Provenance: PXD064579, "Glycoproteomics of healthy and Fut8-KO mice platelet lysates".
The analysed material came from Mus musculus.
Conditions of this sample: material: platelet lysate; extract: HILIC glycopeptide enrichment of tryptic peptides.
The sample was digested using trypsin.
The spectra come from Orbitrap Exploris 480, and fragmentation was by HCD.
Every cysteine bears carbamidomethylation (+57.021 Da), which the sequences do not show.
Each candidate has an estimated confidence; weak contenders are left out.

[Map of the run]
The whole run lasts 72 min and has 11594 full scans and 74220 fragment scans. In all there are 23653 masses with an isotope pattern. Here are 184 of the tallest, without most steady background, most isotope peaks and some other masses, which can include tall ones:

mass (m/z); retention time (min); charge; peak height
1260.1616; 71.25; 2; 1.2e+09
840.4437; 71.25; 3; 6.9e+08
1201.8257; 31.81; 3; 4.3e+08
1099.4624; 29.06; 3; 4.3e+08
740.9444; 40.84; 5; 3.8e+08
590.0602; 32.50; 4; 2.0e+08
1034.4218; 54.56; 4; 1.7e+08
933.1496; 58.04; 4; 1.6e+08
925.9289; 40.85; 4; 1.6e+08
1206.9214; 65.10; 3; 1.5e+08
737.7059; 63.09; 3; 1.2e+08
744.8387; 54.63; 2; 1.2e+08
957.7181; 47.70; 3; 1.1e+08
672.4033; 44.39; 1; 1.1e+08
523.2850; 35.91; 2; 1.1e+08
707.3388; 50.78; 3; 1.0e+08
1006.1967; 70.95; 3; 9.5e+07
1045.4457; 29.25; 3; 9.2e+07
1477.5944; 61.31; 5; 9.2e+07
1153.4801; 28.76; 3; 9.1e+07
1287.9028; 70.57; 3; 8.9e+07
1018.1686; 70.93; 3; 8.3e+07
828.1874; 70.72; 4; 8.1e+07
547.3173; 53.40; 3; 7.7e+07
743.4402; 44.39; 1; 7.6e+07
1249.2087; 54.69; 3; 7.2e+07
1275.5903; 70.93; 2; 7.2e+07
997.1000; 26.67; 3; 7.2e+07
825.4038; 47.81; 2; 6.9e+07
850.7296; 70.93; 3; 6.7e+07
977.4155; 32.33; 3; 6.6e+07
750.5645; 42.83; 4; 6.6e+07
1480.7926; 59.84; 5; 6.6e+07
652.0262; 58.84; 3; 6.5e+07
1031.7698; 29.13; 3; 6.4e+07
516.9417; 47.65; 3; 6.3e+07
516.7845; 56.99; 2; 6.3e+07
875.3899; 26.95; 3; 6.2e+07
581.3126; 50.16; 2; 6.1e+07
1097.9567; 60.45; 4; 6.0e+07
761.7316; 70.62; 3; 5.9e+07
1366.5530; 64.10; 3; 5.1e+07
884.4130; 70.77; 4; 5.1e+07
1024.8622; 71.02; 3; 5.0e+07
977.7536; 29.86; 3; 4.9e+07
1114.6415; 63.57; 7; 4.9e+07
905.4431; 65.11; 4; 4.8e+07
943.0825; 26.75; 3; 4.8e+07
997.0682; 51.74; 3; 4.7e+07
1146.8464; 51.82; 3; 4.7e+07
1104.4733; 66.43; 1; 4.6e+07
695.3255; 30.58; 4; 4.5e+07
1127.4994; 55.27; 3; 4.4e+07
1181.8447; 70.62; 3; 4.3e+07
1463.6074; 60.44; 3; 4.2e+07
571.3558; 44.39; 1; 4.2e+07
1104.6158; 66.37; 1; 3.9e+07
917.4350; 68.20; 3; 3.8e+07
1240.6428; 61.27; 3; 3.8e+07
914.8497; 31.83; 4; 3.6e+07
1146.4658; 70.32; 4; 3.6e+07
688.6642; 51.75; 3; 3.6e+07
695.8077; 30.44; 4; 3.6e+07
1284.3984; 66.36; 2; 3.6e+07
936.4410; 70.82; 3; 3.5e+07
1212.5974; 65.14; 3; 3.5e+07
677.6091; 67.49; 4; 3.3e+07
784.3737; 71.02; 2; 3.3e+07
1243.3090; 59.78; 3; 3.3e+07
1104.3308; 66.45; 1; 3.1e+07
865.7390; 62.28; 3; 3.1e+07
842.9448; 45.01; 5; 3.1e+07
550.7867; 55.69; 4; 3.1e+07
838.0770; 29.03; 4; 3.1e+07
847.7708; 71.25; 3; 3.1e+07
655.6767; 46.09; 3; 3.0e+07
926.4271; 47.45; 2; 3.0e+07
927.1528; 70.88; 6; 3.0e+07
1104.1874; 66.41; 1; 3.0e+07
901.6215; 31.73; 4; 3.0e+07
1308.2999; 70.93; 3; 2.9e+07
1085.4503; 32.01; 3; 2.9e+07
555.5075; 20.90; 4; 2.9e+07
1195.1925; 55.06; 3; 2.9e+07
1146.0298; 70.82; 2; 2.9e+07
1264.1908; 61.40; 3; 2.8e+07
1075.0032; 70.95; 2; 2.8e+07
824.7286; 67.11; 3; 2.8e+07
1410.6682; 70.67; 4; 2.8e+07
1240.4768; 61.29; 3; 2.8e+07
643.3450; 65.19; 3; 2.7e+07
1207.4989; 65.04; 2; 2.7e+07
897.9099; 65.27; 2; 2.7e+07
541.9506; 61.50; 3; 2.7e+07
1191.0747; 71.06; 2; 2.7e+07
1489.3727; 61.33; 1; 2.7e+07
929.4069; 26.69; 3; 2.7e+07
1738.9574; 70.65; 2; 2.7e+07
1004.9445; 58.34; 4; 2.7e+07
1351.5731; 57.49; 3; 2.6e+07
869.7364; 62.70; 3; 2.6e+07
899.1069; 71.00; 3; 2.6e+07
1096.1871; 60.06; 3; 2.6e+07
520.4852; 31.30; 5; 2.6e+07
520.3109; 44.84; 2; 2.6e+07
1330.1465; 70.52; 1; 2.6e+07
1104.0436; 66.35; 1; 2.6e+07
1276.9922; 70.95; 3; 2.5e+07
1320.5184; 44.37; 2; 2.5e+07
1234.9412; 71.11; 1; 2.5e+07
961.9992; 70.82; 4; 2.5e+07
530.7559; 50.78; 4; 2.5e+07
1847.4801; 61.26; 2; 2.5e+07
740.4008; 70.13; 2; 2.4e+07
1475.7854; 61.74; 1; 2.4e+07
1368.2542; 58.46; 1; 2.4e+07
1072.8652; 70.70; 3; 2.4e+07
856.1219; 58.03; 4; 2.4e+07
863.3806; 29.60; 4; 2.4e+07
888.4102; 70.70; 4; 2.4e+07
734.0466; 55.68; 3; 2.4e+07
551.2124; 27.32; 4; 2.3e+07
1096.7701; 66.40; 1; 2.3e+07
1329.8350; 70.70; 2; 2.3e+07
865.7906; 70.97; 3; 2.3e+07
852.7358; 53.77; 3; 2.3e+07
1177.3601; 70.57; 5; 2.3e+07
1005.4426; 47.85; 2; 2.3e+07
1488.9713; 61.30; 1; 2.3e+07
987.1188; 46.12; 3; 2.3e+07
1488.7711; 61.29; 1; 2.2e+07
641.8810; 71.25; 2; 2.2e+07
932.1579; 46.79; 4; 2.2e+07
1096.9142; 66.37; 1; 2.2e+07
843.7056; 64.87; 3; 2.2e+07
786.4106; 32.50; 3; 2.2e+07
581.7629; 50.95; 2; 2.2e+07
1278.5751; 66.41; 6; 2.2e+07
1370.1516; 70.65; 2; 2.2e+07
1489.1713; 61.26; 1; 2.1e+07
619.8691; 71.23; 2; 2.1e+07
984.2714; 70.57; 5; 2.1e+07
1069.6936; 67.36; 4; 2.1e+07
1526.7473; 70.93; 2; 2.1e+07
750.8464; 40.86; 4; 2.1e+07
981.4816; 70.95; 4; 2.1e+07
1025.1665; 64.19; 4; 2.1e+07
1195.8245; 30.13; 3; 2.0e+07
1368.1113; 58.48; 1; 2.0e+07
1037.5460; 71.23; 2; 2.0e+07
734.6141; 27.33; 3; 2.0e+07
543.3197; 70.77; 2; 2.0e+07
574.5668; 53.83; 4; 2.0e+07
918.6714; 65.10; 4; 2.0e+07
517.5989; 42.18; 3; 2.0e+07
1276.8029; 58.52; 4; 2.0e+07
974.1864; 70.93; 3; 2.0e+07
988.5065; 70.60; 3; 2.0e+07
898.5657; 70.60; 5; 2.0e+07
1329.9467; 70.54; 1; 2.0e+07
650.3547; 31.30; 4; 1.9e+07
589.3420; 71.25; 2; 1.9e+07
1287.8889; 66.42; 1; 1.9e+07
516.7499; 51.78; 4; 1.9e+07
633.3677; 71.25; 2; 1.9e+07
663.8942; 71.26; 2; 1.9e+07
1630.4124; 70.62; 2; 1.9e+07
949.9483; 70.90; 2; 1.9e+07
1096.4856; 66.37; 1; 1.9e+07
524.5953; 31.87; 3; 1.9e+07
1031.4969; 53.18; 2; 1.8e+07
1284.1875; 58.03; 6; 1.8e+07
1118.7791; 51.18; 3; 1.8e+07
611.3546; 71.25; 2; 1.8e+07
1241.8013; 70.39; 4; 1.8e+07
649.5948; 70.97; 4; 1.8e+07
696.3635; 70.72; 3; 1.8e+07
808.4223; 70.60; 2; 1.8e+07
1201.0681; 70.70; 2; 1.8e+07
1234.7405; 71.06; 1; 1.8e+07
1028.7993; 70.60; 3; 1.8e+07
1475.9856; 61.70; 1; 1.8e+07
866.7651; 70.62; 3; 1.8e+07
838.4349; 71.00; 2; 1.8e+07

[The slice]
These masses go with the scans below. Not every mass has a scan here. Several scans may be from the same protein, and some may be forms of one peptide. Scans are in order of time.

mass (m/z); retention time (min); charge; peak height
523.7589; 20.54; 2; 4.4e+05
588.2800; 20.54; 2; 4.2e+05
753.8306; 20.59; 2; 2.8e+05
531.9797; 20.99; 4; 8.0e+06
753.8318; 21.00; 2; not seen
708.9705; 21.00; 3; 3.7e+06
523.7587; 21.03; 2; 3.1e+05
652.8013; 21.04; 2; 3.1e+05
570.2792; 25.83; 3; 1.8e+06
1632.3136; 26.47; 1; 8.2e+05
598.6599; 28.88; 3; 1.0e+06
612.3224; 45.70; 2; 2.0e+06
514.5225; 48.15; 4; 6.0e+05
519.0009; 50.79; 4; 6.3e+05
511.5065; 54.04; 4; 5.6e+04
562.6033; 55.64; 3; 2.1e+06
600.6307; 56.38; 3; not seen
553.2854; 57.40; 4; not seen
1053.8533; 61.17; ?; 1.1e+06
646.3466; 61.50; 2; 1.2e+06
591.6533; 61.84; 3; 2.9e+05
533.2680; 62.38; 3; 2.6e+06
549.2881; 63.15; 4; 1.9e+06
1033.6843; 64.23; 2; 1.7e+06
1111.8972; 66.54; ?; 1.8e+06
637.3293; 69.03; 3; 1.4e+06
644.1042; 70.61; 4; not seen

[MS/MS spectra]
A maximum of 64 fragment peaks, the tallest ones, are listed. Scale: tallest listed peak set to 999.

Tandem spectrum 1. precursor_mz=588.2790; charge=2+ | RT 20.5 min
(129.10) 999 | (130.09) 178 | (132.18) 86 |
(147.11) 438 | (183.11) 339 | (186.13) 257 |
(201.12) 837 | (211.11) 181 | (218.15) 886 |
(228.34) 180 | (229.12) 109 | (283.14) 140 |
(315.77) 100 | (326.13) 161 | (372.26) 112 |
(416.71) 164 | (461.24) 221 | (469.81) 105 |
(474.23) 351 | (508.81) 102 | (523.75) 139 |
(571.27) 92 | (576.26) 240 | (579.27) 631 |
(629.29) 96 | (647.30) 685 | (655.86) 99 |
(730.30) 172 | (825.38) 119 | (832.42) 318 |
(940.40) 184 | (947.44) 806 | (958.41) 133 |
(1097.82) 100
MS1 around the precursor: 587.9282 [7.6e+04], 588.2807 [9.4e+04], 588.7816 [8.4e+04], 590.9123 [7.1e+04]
Peaks accounted for:
147.11	y_1 +K
218.15	y_2 +A
461.24	y_5 +GAD
576.26	y_6 +D
647.30	y_7 +A
832.42	y_9 +GK
416.71	y_9(2+)
947.44	y_10 +D
474.23	y_10(2+)
523.75	y_11(2+) +V
229.12	b_2 +EV
958.41	b_10
129.10	y_1-H2O
130.09	y_1-NH3
629.29	y_7-H2O
211.11	b_2-H2O
326.13	b_3-H2O
825.38	b_9-H2O
940.40	b_10-H2O
201.12	a_2
579.27	parent-H2O(2+)
186.13	internal GK
Peptide: EVDGKADGADAK (0.99)
From: Myosin-9 (Myh9, Q8VDD5)

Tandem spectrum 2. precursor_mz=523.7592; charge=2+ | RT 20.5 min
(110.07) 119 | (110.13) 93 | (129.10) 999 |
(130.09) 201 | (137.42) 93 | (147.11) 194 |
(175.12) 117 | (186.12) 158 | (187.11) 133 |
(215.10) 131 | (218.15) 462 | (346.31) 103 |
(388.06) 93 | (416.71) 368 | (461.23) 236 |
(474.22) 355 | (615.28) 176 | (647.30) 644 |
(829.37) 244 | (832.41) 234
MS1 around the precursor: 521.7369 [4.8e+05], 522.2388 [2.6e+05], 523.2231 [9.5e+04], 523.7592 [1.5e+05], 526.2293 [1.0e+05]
Against scan 1, the neutral mass is about 129.04 Da lighter. The two peak together, so the shorter may have broken off the longer in the ion source. Recurring here: that scan's y_1, y_2, y_5, y_7, y_9, y_9(2+) and y_10(2+). Shifted by that mass: that scan's b_10 to 829.37 (b_9 here).
Peaks accounted for:
147.11	y_1 +K
218.15	y_2 +A
461.23	y_5 +GAD
647.30	y_7 +AD
832.41	y_9 +GK
416.71	y_9(2+)
474.22	y_10(2+) +D
215.10	b_2 +VD
829.37	b_9
129.10	y_1-H2O
130.09	y_1-NH3
187.11	a_2
186.12	internal GK
Peptide: VDGKADGADAK (0.99)
From: Myosin-9 (Myh9, Q8VDD5)

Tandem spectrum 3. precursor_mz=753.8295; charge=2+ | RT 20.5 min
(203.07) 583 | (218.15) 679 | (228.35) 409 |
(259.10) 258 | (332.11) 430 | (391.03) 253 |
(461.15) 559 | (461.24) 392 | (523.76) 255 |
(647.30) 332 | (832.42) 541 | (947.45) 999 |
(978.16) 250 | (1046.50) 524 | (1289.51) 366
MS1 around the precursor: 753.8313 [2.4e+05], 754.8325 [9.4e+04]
Relative to scan 1, this peptide measures about 331.10 Da heavier. Recurring here: scan 1's y_2, y_5, y_7, y_9, y_10 and y_11(2+). Shifted by that mass: that scan's b_10 to 1289.51 (b_13 here).
Peaks accounted for:
218.15	y_2 +AK
461.24	y_5 +GAD
647.30	y_7 +AD
832.42	y_9 +GK
947.45	y_10 +D
1046.50	y_11 +V
523.76	y_11(2+)
203.07	b_2 +SD
332.11	b_3 +E
461.15	b_4 +E
1289.51	b_13
Peptide: SDEEVDGKADGADAK (0.99)
From: Myosin-9 (Myh9, Q8VDD5)

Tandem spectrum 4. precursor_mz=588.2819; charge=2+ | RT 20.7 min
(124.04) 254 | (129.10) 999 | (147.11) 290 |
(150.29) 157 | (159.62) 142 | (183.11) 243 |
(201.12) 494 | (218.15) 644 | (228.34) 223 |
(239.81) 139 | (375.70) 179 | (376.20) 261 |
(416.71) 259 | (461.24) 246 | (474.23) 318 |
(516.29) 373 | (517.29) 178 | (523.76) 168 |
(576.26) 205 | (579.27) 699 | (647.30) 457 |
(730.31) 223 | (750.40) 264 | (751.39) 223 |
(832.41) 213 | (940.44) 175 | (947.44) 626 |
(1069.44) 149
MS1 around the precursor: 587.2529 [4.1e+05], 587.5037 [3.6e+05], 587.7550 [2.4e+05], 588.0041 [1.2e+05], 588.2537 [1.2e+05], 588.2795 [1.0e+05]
The same precursor as scan 1 and at about the same time. Recurring here: scan 1's y_5, y_6, y_7, y_9, y_9(2+), y_10, y_10(2+) and y_11(2+).
Peaks accounted for:
147.11	y_1 +K
218.15	y_2 +A
461.24	y_5 +GAD
576.26	y_6 +D
647.30	y_7 +A
832.41	y_9 +GK
416.71	y_9(2+)
947.44	y_10 +D
474.23	y_10(2+)
523.76	y_11(2+) +V
129.10	y_1-H2O
201.12	a_2
579.27	parent-H2O(2+)
Peptide: EVDGKADGADAK (0.99)
From: Myosin-9 (Myh9, Q8VDD5)

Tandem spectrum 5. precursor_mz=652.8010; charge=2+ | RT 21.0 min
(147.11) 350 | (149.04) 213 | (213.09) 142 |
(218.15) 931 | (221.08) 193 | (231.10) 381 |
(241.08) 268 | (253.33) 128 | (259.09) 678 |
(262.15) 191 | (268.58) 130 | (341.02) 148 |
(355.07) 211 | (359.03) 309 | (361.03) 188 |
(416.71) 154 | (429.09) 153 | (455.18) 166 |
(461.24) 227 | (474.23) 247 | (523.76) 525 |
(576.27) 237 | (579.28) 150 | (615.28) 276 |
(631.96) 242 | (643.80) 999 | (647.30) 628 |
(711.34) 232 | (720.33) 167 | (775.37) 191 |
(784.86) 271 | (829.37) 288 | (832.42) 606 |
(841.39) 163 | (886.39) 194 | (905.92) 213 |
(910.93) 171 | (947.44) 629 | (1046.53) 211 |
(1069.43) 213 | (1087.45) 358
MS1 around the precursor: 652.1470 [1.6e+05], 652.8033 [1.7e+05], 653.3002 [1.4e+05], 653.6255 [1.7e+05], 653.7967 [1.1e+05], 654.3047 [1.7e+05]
Relative to scan 4, the neutral mass is about 129.04 Da heavier. Recurring here: scan 4's y_5, y_6, y_7, y_9, y_9(2+), y_10, y_10(2+) and y_11(2+).
Peaks accounted for:
147.11	y_1 +K
218.15	y_2 +A
461.24	y_5 +GAD
576.27	y_6 +D
647.30	y_7 +A
832.42	y_9 +GK
416.71	y_9(2+)
947.44	y_10 +D
474.23	y_10(2+)
1046.53	y_11 +V
523.76	y_11(2+)
259.09	b_2 +EE
1087.45	b_11
579.28	y_12-H2O(2+)
241.08	b_2-H2O
455.18	b_4-H2O
711.34	b_7-H2O
231.10	a_2
643.80	parent-H2O(2+)
Peptide: EEVDGKADGADAK (0.99)
From: Myosin-9 (Myh9, Q8VDD5)

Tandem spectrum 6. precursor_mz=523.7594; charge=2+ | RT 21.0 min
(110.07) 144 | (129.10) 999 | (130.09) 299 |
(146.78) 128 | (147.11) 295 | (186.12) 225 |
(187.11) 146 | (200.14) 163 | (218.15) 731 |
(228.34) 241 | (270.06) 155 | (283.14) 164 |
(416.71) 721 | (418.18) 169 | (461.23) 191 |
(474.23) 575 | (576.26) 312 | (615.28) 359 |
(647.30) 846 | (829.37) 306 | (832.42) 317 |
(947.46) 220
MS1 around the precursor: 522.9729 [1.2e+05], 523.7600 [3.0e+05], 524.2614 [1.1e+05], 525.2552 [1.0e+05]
Same precursor as scan 2 and at about the same time. Recurring here: that scan's b_9, y_1, y_2, y_5, y_7, y_9, y_9(2+) and y_10(2+).
Peaks accounted for:
147.11	y_1 +K
218.15	y_2 +A
461.23	y_5 +GAD
576.26	y_6 +D
647.30	y_7 +A
832.42	y_9 +GK
416.71	y_9(2+)
947.46	y_10 +D
474.23	y_10(2+)
829.37	b_9
129.10	y_1-H2O
130.09	y_1-NH3
187.11	a_2
186.12	internal GK
Peptide: VDGKADGADAK (0.99)
From: Myosin-9 (Myh9, Q8VDD5)

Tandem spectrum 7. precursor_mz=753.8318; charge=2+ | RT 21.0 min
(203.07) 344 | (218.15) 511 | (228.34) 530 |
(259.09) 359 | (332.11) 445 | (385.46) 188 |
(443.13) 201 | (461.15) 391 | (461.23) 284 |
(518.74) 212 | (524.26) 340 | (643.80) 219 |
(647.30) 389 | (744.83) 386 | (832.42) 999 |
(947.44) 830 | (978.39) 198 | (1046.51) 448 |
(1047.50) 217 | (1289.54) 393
The same precursor as scan 3 and at about the same time. Recurring here: that scan's b_4, b_13, y_2, y_5, y_7, y_9, y_10 and y_11.
Peaks accounted for:
218.15	y_2 +AK
461.23	y_5 +GAD
647.30	y_7 +AD
832.42	y_9 +GK
947.44	y_10 +D
1046.51	y_11 +V
203.07	b_2 +SD
332.11	b_3 +E
461.15	b_4 +E
1289.54	b_13
643.80	y_13-H2O(2+)
744.83	parent-H2O(2+)
259.09	internal EE
Peptide: SDEEVDGKADGADAK (0.99)
From: Myosin-9 (Myh9, Q8VDD5)

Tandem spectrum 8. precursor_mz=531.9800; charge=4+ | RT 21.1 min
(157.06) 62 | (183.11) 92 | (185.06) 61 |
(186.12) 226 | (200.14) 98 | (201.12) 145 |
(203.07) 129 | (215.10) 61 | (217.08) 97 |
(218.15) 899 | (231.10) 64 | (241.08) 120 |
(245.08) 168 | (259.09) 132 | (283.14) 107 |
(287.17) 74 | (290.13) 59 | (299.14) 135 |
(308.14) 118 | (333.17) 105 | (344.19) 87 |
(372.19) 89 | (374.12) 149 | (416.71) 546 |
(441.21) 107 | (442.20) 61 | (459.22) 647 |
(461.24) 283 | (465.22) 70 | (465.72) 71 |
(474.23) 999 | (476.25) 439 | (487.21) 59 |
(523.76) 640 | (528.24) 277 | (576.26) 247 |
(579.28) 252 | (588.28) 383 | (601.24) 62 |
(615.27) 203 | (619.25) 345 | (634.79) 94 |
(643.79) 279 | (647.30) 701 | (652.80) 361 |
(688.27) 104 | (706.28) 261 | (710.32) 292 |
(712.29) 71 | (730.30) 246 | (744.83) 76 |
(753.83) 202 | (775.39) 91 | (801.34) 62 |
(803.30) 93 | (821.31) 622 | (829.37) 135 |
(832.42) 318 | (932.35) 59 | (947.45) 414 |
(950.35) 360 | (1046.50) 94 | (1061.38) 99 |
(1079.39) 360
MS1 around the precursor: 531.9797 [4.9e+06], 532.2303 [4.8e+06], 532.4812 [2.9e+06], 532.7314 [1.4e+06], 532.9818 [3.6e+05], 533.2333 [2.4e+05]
Against scan 7, the neutral mass is about 618.24 Da heavier. Recurring here: scan 7's y_2, y_5, y_7, y_9 and y_10. Shifted by that mass: scan 7's b_2 to 821.31 (b_8 here), b_3 to 950.35 (b_9 here), b_4 to 1079.39 (b_10 here).
Peaks accounted for:
218.15	y_2 +AK
333.17	y_3 +D
461.24	y_5 +GA
576.26	y_6 +D
647.30	y_7 +A
775.39	y_8 +K
832.42	y_9 +G
416.71	y_9(2+)
947.45	y_10 +D
474.23	y_10(2+)
523.76	y_11(2+) +V
588.28	y_12(2+) +E
652.80	y_13(2+) +E
710.32	y_14(2+) +D
753.83	y_15(2+) +S
186.12	b_2 +KG
287.17	b_3 +T
344.19	b_4 +G
459.22	b_5 +D
619.25	b_6 +C
706.28	b_7 +S
821.31	b_8 +D
950.35	b_9 +E
1079.39	b_10 +E
200.14	y_2-H2O
201.12	y_2-NH3
465.22	y_10-H2O(2+)
579.28	y_12-H2O(2+)
643.79	y_13-H2O(2+)
744.83	y_15-H2O(2+)
441.21	b_5-H2O
442.20	b_5-NH3
601.24	b_6-H2O
688.27	b_7-H2O
803.30	b_8-H2O
932.35	b_9-H2O
1061.38	b_10-H2O
185.06	internal SD-H2O
203.07	internal SD
215.10	internal VD
217.08	internal DE-CO
231.10	internal EE-CO
241.08	internal EE-H2O
245.08	internal DE
259.09	internal EE
372.19	internal DGKA
374.12	internal DEE
465.72	y_10-H2O(2+) M+1
Peptide: KGTGDCSDEEVDGKADGADAK (0.99)
From: Myosin-9 (Myh9, Q8VDD5)

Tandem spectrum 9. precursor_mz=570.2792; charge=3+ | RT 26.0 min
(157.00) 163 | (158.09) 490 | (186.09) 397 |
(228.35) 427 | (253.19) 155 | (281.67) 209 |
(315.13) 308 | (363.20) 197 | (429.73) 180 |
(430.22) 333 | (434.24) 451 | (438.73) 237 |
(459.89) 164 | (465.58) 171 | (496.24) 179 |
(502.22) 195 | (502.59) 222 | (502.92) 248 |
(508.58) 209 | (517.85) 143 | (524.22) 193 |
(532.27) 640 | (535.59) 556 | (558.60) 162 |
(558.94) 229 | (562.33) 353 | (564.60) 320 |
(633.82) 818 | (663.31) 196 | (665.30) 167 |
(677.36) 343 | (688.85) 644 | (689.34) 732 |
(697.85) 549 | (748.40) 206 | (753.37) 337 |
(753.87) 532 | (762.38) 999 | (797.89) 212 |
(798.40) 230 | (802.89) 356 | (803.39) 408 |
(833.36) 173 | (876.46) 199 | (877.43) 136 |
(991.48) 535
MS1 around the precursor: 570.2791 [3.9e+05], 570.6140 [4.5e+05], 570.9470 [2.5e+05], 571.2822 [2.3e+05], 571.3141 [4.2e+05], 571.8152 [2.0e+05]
Peaks accounted for:
363.20	y_3 +STR
434.24	y_4 +A
562.33	y_5 +K
281.67	y_5(2+)
677.36	y_6 +D
748.40	y_7 +A
876.46	y_8 +Q
438.73	y_8(2+)
991.48	y_9 +D
496.24	y_9(2+)
633.82	y_11(2+) +FK
697.85	y_12(2+) +Q
465.58	y_12(3+)
762.38	y_13(2+) +E
508.58	y_13(3+)
797.89	y_14(2+) +A
532.27	y_14(3+)
186.09	b_2 +NA
315.13	b_3 +E
833.36	b_7
429.73	y_8-H2O(2+)
430.22	y_8-NH3(2+)
688.85	y_12-H2O(2+)
689.34	y_12-NH3(2+)
753.37	y_13-H2O(2+)
753.87	y_13-NH3(2+)
665.30	b_12-NH3(2+)
158.09	a_2
564.60	parent-NH3(3+)
Peptide: NAEQFKDQADKASTR (0.99)
From: Myosin-9 (Myh9, Q8VDD5)

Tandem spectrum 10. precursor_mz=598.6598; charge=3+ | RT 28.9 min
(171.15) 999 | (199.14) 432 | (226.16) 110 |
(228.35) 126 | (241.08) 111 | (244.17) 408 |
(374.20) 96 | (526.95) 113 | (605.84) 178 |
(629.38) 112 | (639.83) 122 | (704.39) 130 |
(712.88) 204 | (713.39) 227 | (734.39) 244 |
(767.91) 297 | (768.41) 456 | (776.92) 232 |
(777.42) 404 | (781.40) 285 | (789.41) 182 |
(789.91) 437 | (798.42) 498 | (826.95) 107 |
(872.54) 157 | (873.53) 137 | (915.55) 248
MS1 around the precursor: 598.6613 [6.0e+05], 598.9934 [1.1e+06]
Peaks accounted for:
244.17	y_2 +PK
915.55	y_7
605.84	y_10(2+) +GTH
734.39	y_12(2+) +EQ
798.42	y_13(2+) +Q
199.14	b_2 +VV
226.16	y_2-H2O
789.41	y_13-H2O(2+)
789.91	y_13-NH3(2+)
171.15	a_2
Peptide: VVQEQGTHPK(+43.01)FQKPK (0.20); or VVQEQGTHPKFQK(+43.01)PK (0.10); or anything else (0.70)
From: Myosin-9 (Myh9, Q8VDD5), if the peptide is right

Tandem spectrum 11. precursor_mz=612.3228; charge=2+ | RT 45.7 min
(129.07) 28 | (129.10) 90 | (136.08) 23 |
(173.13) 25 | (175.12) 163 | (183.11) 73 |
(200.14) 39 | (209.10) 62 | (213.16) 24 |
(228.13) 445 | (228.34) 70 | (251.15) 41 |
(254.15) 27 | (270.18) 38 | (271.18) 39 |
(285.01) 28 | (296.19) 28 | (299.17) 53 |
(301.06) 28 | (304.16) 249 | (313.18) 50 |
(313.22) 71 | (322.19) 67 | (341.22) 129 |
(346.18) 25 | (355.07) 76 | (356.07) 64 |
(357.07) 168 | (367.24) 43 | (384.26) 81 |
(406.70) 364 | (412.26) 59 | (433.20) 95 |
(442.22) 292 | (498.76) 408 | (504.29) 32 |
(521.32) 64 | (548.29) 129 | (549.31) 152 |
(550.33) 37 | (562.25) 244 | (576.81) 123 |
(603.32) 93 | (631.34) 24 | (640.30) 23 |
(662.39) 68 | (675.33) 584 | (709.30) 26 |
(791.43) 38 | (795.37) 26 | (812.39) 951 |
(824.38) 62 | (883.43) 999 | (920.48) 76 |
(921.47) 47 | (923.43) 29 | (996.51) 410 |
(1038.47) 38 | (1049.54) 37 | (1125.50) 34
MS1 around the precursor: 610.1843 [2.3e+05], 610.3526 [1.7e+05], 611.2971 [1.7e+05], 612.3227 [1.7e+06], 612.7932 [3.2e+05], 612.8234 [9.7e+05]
Peaks accounted for:
175.12	y_1 +R
304.16	y_2 +E
433.20	y_3 +E
562.25	y_4 +E
675.33	y_5 +L
812.39	y_6 +H
406.70	y_6(2+)
883.43	y_7 +A
442.22	y_7(2+)
996.51	y_8 +L
498.76	y_8(2+)
548.29	y_9(2+) +V
576.81	y_10(2+) +G
129.07	b_2 +AG
228.13	b_3 +V
341.22	b_4 +L
412.26	b_5 +A
549.31	b_6 +H
662.39	b_7 +L
920.48	b_9 +EE
1049.54	b_10 +E
200.14	a_3
313.22	a_4
384.26	a_5
521.32	a_6
603.32	parent-H2O(2+)
209.10	internal AH
213.16	internal VL
251.15	internal HL
270.18	internal GVL
322.19	internal LAH
Peptide: AGVLAHLEEER (0.99)
From: Myosin-9 (Myh9, Q8VDD5) (or a close relative)

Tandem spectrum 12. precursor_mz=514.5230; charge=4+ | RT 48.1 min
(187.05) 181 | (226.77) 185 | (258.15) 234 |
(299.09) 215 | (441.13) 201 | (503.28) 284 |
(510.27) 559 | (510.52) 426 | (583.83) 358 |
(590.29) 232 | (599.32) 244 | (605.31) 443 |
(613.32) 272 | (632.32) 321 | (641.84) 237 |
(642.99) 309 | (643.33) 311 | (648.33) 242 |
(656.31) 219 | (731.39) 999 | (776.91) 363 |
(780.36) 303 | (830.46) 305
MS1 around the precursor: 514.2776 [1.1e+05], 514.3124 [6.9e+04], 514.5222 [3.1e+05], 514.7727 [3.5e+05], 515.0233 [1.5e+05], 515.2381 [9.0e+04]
Peaks accounted for:
503.28	y_4
632.32	y_5 +E
731.39	y_6 +V
830.46	y_7 +V
641.84	y_11(2+)
605.31	y_15(3+)
642.99	y_16(3+) +I
776.91	b_13(2+)
258.15	y_2-H2O
510.27	parent-NH3(4+)
510.52	parent-NH3(4+) M+1
Peptide: KIKGCWDSIHVVEVQEK (0.90)
From: F-actin-capping protein subunit beta (Capzb, P47757)

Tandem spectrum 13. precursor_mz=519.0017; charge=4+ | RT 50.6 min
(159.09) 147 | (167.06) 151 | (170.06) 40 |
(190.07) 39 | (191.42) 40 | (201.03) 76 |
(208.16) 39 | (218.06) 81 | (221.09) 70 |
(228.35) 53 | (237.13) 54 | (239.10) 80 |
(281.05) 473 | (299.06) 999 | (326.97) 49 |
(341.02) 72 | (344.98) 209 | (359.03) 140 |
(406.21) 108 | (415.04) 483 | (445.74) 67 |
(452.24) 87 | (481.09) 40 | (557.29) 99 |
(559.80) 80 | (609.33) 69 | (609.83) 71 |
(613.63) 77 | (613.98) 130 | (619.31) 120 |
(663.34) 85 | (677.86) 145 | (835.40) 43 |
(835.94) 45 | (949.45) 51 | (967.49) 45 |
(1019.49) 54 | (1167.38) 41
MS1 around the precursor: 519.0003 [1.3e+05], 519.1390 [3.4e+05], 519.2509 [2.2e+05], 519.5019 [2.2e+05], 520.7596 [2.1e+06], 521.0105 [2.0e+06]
Peaks accounted for:
406.21	y_4
663.34	y_6 +EK
445.74	y_8(2+) +VQ
559.80	y_10(2+) +VE
609.33	y_11(2+) +V
677.86	y_12(2+) +H
452.24	y_12(3+)
557.29	y_15(3+) +DSI
619.31	y_16(3+) +W
218.06	b_2 +GC
190.07	a_2
159.09	immonium W
609.83	y_11(2+) M+1
Peptide: GCWDSIHVVEVQEKSSGR (0.90)
From: F-actin-capping protein subunit beta (Capzb, P47757)

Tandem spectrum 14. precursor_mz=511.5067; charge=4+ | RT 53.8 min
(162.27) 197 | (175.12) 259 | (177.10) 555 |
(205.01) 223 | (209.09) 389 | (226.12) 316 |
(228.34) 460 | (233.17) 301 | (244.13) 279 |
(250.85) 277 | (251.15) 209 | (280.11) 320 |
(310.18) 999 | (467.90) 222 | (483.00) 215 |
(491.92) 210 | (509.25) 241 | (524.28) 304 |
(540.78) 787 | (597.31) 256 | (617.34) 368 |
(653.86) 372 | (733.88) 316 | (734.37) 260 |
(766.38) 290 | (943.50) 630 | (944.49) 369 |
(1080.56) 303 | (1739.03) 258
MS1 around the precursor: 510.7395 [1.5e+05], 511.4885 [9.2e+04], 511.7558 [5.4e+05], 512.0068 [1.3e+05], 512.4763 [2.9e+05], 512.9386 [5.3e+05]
Peaks accounted for:
310.18	y_2 +YK
524.28	y_4 +VD
943.50	y_8
1080.56	y_9 +H
540.78	y_9(2+)
597.31	y_10(2+) +I
653.86	y_11(2+) +I
733.88	y_12(2+) +C
244.13	b_2 +DK
226.12	b_2-H2O
251.15	internal IH
Peptide: DKADFCIIHYAGKVDYK (0.99)
From: Myosin-9 (Myh9, Q8VDD5) (or a close relative)

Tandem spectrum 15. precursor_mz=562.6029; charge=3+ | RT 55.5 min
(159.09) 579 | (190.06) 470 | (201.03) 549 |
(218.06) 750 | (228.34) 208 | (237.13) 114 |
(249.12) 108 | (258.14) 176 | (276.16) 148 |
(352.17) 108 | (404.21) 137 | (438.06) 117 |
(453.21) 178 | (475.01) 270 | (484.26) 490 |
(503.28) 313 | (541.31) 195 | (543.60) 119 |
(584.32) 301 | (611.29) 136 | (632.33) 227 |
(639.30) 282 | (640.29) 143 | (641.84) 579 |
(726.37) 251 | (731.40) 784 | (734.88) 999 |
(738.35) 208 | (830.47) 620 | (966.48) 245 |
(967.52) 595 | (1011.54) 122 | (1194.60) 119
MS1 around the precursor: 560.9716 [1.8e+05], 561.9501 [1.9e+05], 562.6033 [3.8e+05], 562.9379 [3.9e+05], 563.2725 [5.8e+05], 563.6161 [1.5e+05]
Relative to scan 12, this peptide measures about 369.28 Da lighter. Shared peaks include scan 12's y_4, y_5, y_6, y_7 and y_11(2+).
Peaks accounted for:
276.16	y_2 +EK
404.21	y_3 +Q
503.28	y_4 +V
632.33	y_5 +E
731.40	y_6 +V
830.47	y_7 +V
967.52	y_8 +H
484.26	y_8(2+)
584.32	y_10(2+) +SI
641.84	y_11(2+) +D
734.88	y_12(2+) +W
543.60	y_13(3+) +C
218.06	b_2 +GC
258.14	y_2-H2O
726.37	y_12-NH3(2+)
190.06	a_2
237.13	internal HV
453.21	internal DSIH
159.09	immonium W
Peptide: GCWDSIHVVEVQEK (0.99)
From: F-actin-capping protein subunit beta (Capzb, P47757)

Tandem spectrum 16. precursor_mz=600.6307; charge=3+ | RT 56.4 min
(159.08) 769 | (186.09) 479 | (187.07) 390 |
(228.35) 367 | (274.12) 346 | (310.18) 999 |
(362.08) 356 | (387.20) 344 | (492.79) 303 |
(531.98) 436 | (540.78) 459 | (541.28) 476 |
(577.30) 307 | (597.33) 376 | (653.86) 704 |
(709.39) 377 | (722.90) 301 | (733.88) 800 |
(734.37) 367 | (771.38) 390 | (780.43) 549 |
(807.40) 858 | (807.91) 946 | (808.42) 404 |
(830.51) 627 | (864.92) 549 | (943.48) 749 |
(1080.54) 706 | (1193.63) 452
Relative to scan 14, the neutral mass is about 243.13 Da lighter. Shared peaks include scan 14's y_2, y_8, y_9, y_9(2+), y_10(2+), y_11(2+) and y_12(2+).
Peaks accounted for:
310.18	y_2 +YK
709.39	y_6
780.43	y_7 +A
943.48	y_8 +Y
1080.54	y_9 +H
540.78	y_9(2+)
1193.63	y_10 +I
597.33	y_10(2+)
653.86	y_11(2+) +I
733.88	y_12(2+) +C
807.40	y_13(2+) +F
864.92	y_14(2+) +D
187.07	b_2 +AD
159.08	a_2
541.28	y_9(2+) M+1
807.91	y_13(2+) M+1
Peptide: ADFCIIHYAGKVDYK (0.99)
From: Myosin-9 (Myh9, Q8VDD5) (or a close relative)

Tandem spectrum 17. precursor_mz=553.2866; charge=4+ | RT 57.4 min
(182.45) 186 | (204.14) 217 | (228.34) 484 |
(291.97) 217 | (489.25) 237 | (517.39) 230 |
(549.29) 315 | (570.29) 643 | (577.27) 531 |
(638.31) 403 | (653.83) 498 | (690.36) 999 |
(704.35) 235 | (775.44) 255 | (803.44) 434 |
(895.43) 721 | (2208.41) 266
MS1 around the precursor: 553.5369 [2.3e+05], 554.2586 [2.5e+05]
Peaks accounted for:
895.43	y_8
653.83	y_12(2+)
704.35	y_13(2+) +T
577.27	b_4
690.36	b_5 +I
803.44	b_6 +L
549.29	b_9-H2O(2+)
Peptide: QRYEILTPNSIPKGFM(+15.99)DGK (0.90)
From: Myosin-9 (Myh9, Q8VDD5)

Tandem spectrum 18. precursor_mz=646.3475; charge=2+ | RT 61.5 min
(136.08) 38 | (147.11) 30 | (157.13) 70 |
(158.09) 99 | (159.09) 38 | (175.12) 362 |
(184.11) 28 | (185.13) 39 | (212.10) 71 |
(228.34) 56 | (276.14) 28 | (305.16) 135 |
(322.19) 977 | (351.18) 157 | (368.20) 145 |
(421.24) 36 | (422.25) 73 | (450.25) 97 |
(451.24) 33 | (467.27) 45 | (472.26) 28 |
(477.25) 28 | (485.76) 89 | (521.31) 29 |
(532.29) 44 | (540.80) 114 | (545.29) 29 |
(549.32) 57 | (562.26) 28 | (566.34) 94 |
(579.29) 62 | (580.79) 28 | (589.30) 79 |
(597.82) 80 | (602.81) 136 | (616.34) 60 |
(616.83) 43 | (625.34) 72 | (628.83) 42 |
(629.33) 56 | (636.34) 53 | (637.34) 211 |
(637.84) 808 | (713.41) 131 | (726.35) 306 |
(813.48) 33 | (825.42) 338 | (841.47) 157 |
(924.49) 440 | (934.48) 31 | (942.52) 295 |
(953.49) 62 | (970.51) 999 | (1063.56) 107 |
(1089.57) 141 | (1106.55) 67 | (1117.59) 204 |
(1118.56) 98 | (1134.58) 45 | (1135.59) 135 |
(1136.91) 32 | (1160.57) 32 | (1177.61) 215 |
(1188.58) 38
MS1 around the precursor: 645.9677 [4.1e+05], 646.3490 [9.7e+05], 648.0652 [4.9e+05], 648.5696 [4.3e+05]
Peaks accounted for:
175.12	y_1 +R
322.19	y_2 +F
579.29	y_4 +QE
726.35	y_5 +F
825.42	y_6 +V
924.49	y_7 +V
540.80	y_8(2+) +R
597.82	y_9(2+) +N
212.10	b_2 +PN
368.20	b_3 +R
467.27	b_4 +V
566.34	b_5 +V
713.41	b_6 +F
841.47	b_7 +Q
421.24	b_7(2+)
970.51	b_8 +E
485.76	b_8(2+)
1117.59	b_9 +F
158.09	y_1-NH3
305.16	y_2-NH3
562.26	y_4-NH3
1063.56	y_8-NH3
532.29	y_8-NH3(2+)
1177.61	y_9-NH3
589.30	y_9-NH3(2+)
351.18	b_3-NH3
450.25	b_4-NH3
549.32	b_5-NH3
953.49	b_8-NH3
477.25	b_8-NH3(2+)
184.11	a_2
813.48	a_7
942.52	a_8
637.34	parent-H2O(2+)
637.84	parent-NH3(2+)
276.14	internal FQ
Peptide: PNRVVFQEFR (0.99)
From: Myosin-9 (Myh9, Q8VDD5)

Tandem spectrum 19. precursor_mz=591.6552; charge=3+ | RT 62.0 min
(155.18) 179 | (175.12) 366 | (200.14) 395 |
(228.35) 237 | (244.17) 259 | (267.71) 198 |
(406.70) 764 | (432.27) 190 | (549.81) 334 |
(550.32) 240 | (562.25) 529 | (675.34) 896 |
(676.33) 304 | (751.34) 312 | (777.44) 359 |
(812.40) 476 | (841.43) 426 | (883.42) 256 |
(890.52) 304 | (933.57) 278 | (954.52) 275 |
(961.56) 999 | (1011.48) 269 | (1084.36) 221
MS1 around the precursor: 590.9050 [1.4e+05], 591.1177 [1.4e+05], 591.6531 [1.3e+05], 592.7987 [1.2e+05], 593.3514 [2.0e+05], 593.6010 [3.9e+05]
Against scan 11, this peptide measures about 549.31 Da heavier. The peaks in common include scan 11's y_1, y_4, y_5, y_6, y_6(2+) and y_7. Moved by the same mass: that scan's b_3 to 777.44 (b_7 here), b_4 to 890.52 (b_8 here), b_5 to 961.56 (b_9 here).
Peaks accounted for:
175.12	y_1 +R
562.25	y_4 +EEE
675.34	y_5 +L
812.40	y_6 +H
406.70	y_6(2+)
883.42	y_7 +A
550.32	b_4
777.44	b_7 +AGV
890.52	b_8 +L
961.56	b_9 +A
549.81	b_10(2+) +H
933.57	a_9
Peptide: VFFRAGVLAHLEEER (0.99)
From: Myosin-9 (Myh9, Q8VDD5)

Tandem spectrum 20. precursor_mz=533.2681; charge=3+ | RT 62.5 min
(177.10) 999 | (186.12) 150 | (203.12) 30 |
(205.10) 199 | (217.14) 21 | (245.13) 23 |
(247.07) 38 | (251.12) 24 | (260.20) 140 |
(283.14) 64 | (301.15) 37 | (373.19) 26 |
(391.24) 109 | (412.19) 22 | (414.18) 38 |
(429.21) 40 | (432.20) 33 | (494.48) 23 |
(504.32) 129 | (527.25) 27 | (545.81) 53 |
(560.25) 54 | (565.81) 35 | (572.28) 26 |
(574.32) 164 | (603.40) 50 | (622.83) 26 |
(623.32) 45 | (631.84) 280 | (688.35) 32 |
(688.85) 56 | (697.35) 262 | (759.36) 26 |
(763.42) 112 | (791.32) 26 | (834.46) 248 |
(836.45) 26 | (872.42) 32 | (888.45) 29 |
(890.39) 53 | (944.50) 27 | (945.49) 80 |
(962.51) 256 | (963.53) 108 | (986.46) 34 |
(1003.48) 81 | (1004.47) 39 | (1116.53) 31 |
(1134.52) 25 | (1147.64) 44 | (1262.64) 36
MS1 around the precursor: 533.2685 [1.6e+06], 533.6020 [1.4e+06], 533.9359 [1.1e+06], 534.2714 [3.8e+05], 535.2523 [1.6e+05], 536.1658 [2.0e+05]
Peaks accounted for:
260.20	y_2 +IK
391.24	y_3 +M
504.32	y_4 +L
603.40	y_5 +V
763.42	y_6 +C
834.46	y_7 +A
962.51	y_8 +Q
545.81	y_9(2+) +K
1147.64	y_10 +G
574.32	y_10(2+)
631.84	y_11(2+) +D
697.35	y_12(2+) +M
205.10	b_2 +GF
945.49	y_8-NH3
565.81	y_10-NH3(2+)
622.83	y_11-H2O(2+)
623.32	y_11-NH3(2+)
688.35	y_12-H2O(2+)
688.85	y_12-NH3(2+)
177.10	a_2
186.12	internal GK
217.14	internal LM-CO
245.13	internal LM
247.07	internal MD
301.15	internal DGK
373.19	internal CVL
429.21	internal DGKQ
Peptide: GFMDGKQACVLMIK (0.99)
From: Myosin-9 (Myh9, Q8VDD5)

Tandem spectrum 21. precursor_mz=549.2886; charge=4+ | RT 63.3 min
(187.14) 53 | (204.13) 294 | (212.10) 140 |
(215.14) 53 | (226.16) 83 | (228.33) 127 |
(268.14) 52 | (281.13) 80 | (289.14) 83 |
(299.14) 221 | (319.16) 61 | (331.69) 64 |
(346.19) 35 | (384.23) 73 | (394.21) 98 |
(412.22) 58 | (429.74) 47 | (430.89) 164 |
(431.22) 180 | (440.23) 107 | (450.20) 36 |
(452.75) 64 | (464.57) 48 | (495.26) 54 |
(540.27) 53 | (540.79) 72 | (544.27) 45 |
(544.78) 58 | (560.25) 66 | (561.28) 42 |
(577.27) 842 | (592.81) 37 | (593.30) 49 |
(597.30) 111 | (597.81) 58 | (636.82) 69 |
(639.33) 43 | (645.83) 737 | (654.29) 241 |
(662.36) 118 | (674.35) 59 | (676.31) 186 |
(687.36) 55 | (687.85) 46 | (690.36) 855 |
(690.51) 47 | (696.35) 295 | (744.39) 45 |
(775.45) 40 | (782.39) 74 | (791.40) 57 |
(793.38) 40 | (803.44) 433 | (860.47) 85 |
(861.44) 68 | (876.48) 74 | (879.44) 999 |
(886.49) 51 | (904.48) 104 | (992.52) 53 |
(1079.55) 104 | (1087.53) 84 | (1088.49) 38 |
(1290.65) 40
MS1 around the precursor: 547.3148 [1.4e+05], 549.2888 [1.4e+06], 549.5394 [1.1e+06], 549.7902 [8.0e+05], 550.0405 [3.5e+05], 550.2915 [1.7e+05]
Compared with scan 17, this peptide measures about 15.99 Da lighter. The peaks in common include that scan's b_4, b_5 and b_6. Shifted by that mass, divided by the ion's charge: that scan's y_8 to 879.44, y_12(2+) to 645.83, y_13(2+) to 696.35.
Peaks accounted for:
204.13	y_2 +GK
319.16	y_3 +D
450.20	y_4 +M
299.14	y_5(2+) +F
654.29	y_6 +G
782.39	y_7 +K
879.44	y_8 +P
440.23	y_8(2+)
992.52	y_9 +I
1079.55	y_10 +S
540.27	y_10(2+)
597.30	y_11(2+) +N
1290.65	y_12 +P
645.83	y_12(2+)
430.89	y_12(3+)
696.35	y_13(2+) +T
464.57	y_13(3+)
577.27	b_4
289.14	b_4(2+)
690.36	b_5 +I
803.44	b_6 +L
904.48	b_7 +T
452.75	b_7(2+)
861.44	y_8-H2O
431.22	y_8-H2O(2+)
636.82	y_12-H2O(2+)
268.14	b_2-NH3
560.25	b_4-NH3
886.49	b_7-H2O
592.81	b_10-H2O(2+)
593.30	b_10-NH3(2+)
662.36	a_5
544.78	parent-H2O(4+)
187.14	internal LT-CO
212.10	internal PN
215.14	internal LT
226.16	internal PK
412.22	internal PNSI
676.31	internal PKGFMD
Peptide: QRYEILTPNSIPKGFMDGK (0.99)
From: Myosin-9 (Myh9, Q8VDD5)

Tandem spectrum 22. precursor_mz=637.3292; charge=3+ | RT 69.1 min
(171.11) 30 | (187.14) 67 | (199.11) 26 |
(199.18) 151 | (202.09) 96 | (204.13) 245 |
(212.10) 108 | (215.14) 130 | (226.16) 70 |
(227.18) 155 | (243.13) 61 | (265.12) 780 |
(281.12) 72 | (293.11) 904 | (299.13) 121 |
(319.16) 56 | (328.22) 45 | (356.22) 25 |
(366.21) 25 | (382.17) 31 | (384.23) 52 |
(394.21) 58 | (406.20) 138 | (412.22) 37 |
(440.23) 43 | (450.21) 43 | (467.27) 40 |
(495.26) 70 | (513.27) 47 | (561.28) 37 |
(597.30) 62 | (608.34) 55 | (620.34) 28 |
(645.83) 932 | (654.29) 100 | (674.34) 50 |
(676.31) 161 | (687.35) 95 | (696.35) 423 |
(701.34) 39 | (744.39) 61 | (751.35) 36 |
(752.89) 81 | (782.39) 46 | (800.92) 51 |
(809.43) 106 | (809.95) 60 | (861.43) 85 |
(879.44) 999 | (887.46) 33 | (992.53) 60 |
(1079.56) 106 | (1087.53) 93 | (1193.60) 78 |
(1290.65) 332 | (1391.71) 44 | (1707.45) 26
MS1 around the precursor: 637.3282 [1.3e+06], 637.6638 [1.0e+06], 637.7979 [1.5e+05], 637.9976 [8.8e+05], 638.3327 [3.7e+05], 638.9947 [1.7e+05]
Compared with scan 21, the neutral mass is about 284.16 Da lighter. Shared peaks include scan 21's y_8, y_8(2+), y_9, y_10, y_11(2+), y_12, y_12(2+) and y_13(2+). Moved by the same mass: scan 21's b_4 to 293.11 (b_2 here), b_5 to 406.20 (b_3 here).
Peaks accounted for:
204.13	y_2 +GK
319.16	y_3 +D
450.21	y_4 +M
299.13	y_5(2+) +F
654.29	y_6 +G
782.39	y_7 +K
879.44	y_8 +P
440.23	y_8(2+)
992.53	y_9 +I
1079.56	y_10 +S
1193.60	y_11 +N
597.30	y_11(2+)
1290.65	y_12 +P
645.83	y_12(2+)
1391.71	y_13 +T
696.35	y_13(2+)
752.89	y_14(2+) +L
809.43	y_15(2+) +I
293.11	b_2 +YE
406.20	b_3 +I
861.43	y_8-H2O
687.35	y_13-H2O(2+)
744.39	y_14-NH3(2+)
800.92	y_15-NH3(2+)
620.34	b_11-NH3(2+)
265.12	a_2
171.11	internal TP-CO
187.14	internal LT-CO
199.11	internal TP
199.18	internal IL-CO
212.10	internal PN
215.14	internal LT
226.16	internal PK
227.18	internal IL
243.13	internal EI
328.22	internal ILT
356.22	internal EIL
412.22	internal PNSI
676.31	internal PKGFMD
Peptide: YEILTPNSIPKGFMDGK (0.99)
From: Myosin-9 (Myh9, Q8VDD5)

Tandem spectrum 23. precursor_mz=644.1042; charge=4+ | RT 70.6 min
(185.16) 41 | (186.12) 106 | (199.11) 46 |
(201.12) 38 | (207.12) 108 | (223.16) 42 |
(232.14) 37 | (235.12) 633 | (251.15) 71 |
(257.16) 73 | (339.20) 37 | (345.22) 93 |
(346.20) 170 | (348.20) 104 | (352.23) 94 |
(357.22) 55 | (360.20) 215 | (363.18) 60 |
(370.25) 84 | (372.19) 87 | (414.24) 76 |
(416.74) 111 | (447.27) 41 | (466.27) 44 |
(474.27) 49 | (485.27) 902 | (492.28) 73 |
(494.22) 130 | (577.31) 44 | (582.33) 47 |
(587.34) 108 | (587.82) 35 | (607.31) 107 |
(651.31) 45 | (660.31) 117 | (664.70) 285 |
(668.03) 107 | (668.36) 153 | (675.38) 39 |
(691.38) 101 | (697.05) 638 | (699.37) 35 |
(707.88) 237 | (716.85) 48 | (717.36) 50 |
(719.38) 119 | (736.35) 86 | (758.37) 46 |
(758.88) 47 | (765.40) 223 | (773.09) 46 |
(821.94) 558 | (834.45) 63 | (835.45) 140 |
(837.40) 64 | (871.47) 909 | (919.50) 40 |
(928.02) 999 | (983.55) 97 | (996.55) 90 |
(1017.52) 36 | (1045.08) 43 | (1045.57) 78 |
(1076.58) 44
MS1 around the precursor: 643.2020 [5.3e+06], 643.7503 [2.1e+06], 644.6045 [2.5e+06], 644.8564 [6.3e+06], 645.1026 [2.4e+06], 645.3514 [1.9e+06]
Peaks accounted for:
345.22	y_3 +GIR
474.27	y_4 +E
1017.52	y_9
707.88	y_12(2+) +QLR
765.40	y_13(2+) +D
821.94	y_14(2+) +L
871.47	y_15(2+) +V
928.02	y_16(2+) +L
996.55	y_17(2+) +H
664.70	y_17(3+)
1045.08	y_18(2+) +P
697.05	y_18(3+)
773.09	y_20(3+) +LD
257.16	b_3 +AGK
370.25	b_4 +L
485.27	b_5 +D
582.33	b_6 +P
719.38	b_7 +H
360.20	b_7(2+)
416.74	b_8(2+) +L
466.27	b_9(2+) +V
699.37	y_12-NH3(2+)
919.50	y_16-NH3(2+)
352.23	b_4-H2O
186.12	internal GK
207.12	internal PH-CO
223.16	internal HL-CO
235.12	internal PH
251.15	internal HL
348.20	internal PHL
357.22	internal KLD
414.24	internal GKLD
447.27	internal PHLV
675.38	internal PHLVLD
Peptide: AGKLDPHLVLDQLRCNGVLEGIR (0.99)
From: Myosin-9 (Myh9, Q8VDD5) (or a close relative)

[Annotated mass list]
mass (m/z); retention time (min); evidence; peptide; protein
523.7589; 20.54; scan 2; VDGKADGADAK; Myh9
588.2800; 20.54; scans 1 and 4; EVDGKADGADAK; Myh9
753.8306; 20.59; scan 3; SDEEVDGKADGADAK; Myh9
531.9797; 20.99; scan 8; KGTGDCSDEEVDGKADGADAK; Myh9
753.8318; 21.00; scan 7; SDEEVDGKADGADAK; Myh9
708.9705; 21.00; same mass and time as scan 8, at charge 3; KGTGDCSDEEVDGKADGADAK; Myh9
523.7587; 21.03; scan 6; VDGKADGADAK; Myh9
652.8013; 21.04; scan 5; EEVDGKADGADAK; Myh9
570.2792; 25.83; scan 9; NAEQFKDQADKASTR; Myh9
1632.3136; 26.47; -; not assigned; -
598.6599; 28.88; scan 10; VVQEQGTHPK(+43.01)FQKPK (only a guess); Myh9, if the peptide is right
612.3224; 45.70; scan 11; AGVLAHLEEER; Myh9 (or a close relative)
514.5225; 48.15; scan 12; KIKGCWDSIHVVEVQEK; Capzb
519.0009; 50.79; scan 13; GCWDSIHVVEVQEKSSGR; Capzb
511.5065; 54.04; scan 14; DKADFCIIHYAGKVDYK; Myh9 (or a close relative)
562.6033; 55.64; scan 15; GCWDSIHVVEVQEK; Capzb
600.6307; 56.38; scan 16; ADFCIIHYAGKVDYK; Myh9 (or a close relative)
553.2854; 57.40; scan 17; QRYEILTPNSIPKGFM(+15.99)DGK; Myh9
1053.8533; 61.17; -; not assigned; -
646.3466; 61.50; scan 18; PNRVVFQEFR; Myh9
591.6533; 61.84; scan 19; VFFRAGVLAHLEEER; Myh9
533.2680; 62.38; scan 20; GFMDGKQACVLMIK; Myh9
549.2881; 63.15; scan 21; QRYEILTPNSIPKGFMDGK; Myh9
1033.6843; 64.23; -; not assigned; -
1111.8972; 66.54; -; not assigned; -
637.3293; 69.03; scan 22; YEILTPNSIPKGFMDGK; Myh9
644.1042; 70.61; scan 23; AGKLDPHLVLDQLRCNGVLEGIR; Myh9 (or a close relative)

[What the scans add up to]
- Scans 1, 2, 3, 4, 5, 6, 7, 8, 9, 11, 14, 16, 17, 18, 19, 20, 21, 22 and 23: 15 peptides of Myosin-9 (Myh9, Q8VDD5). These scans cover residues 564-580, 680-702, 709-745, 761-775, 1857-1871 and 1937-1957 of its 1960 residues. 4 of the peptides could also come from a close relative. Scan 10 may belong here too.
- Scans 12, 13 and 15: 3 peptides of F-actin-capping protein subunit beta (Capzb, P47757). These scans cover residues 143-163 of its 277 residues.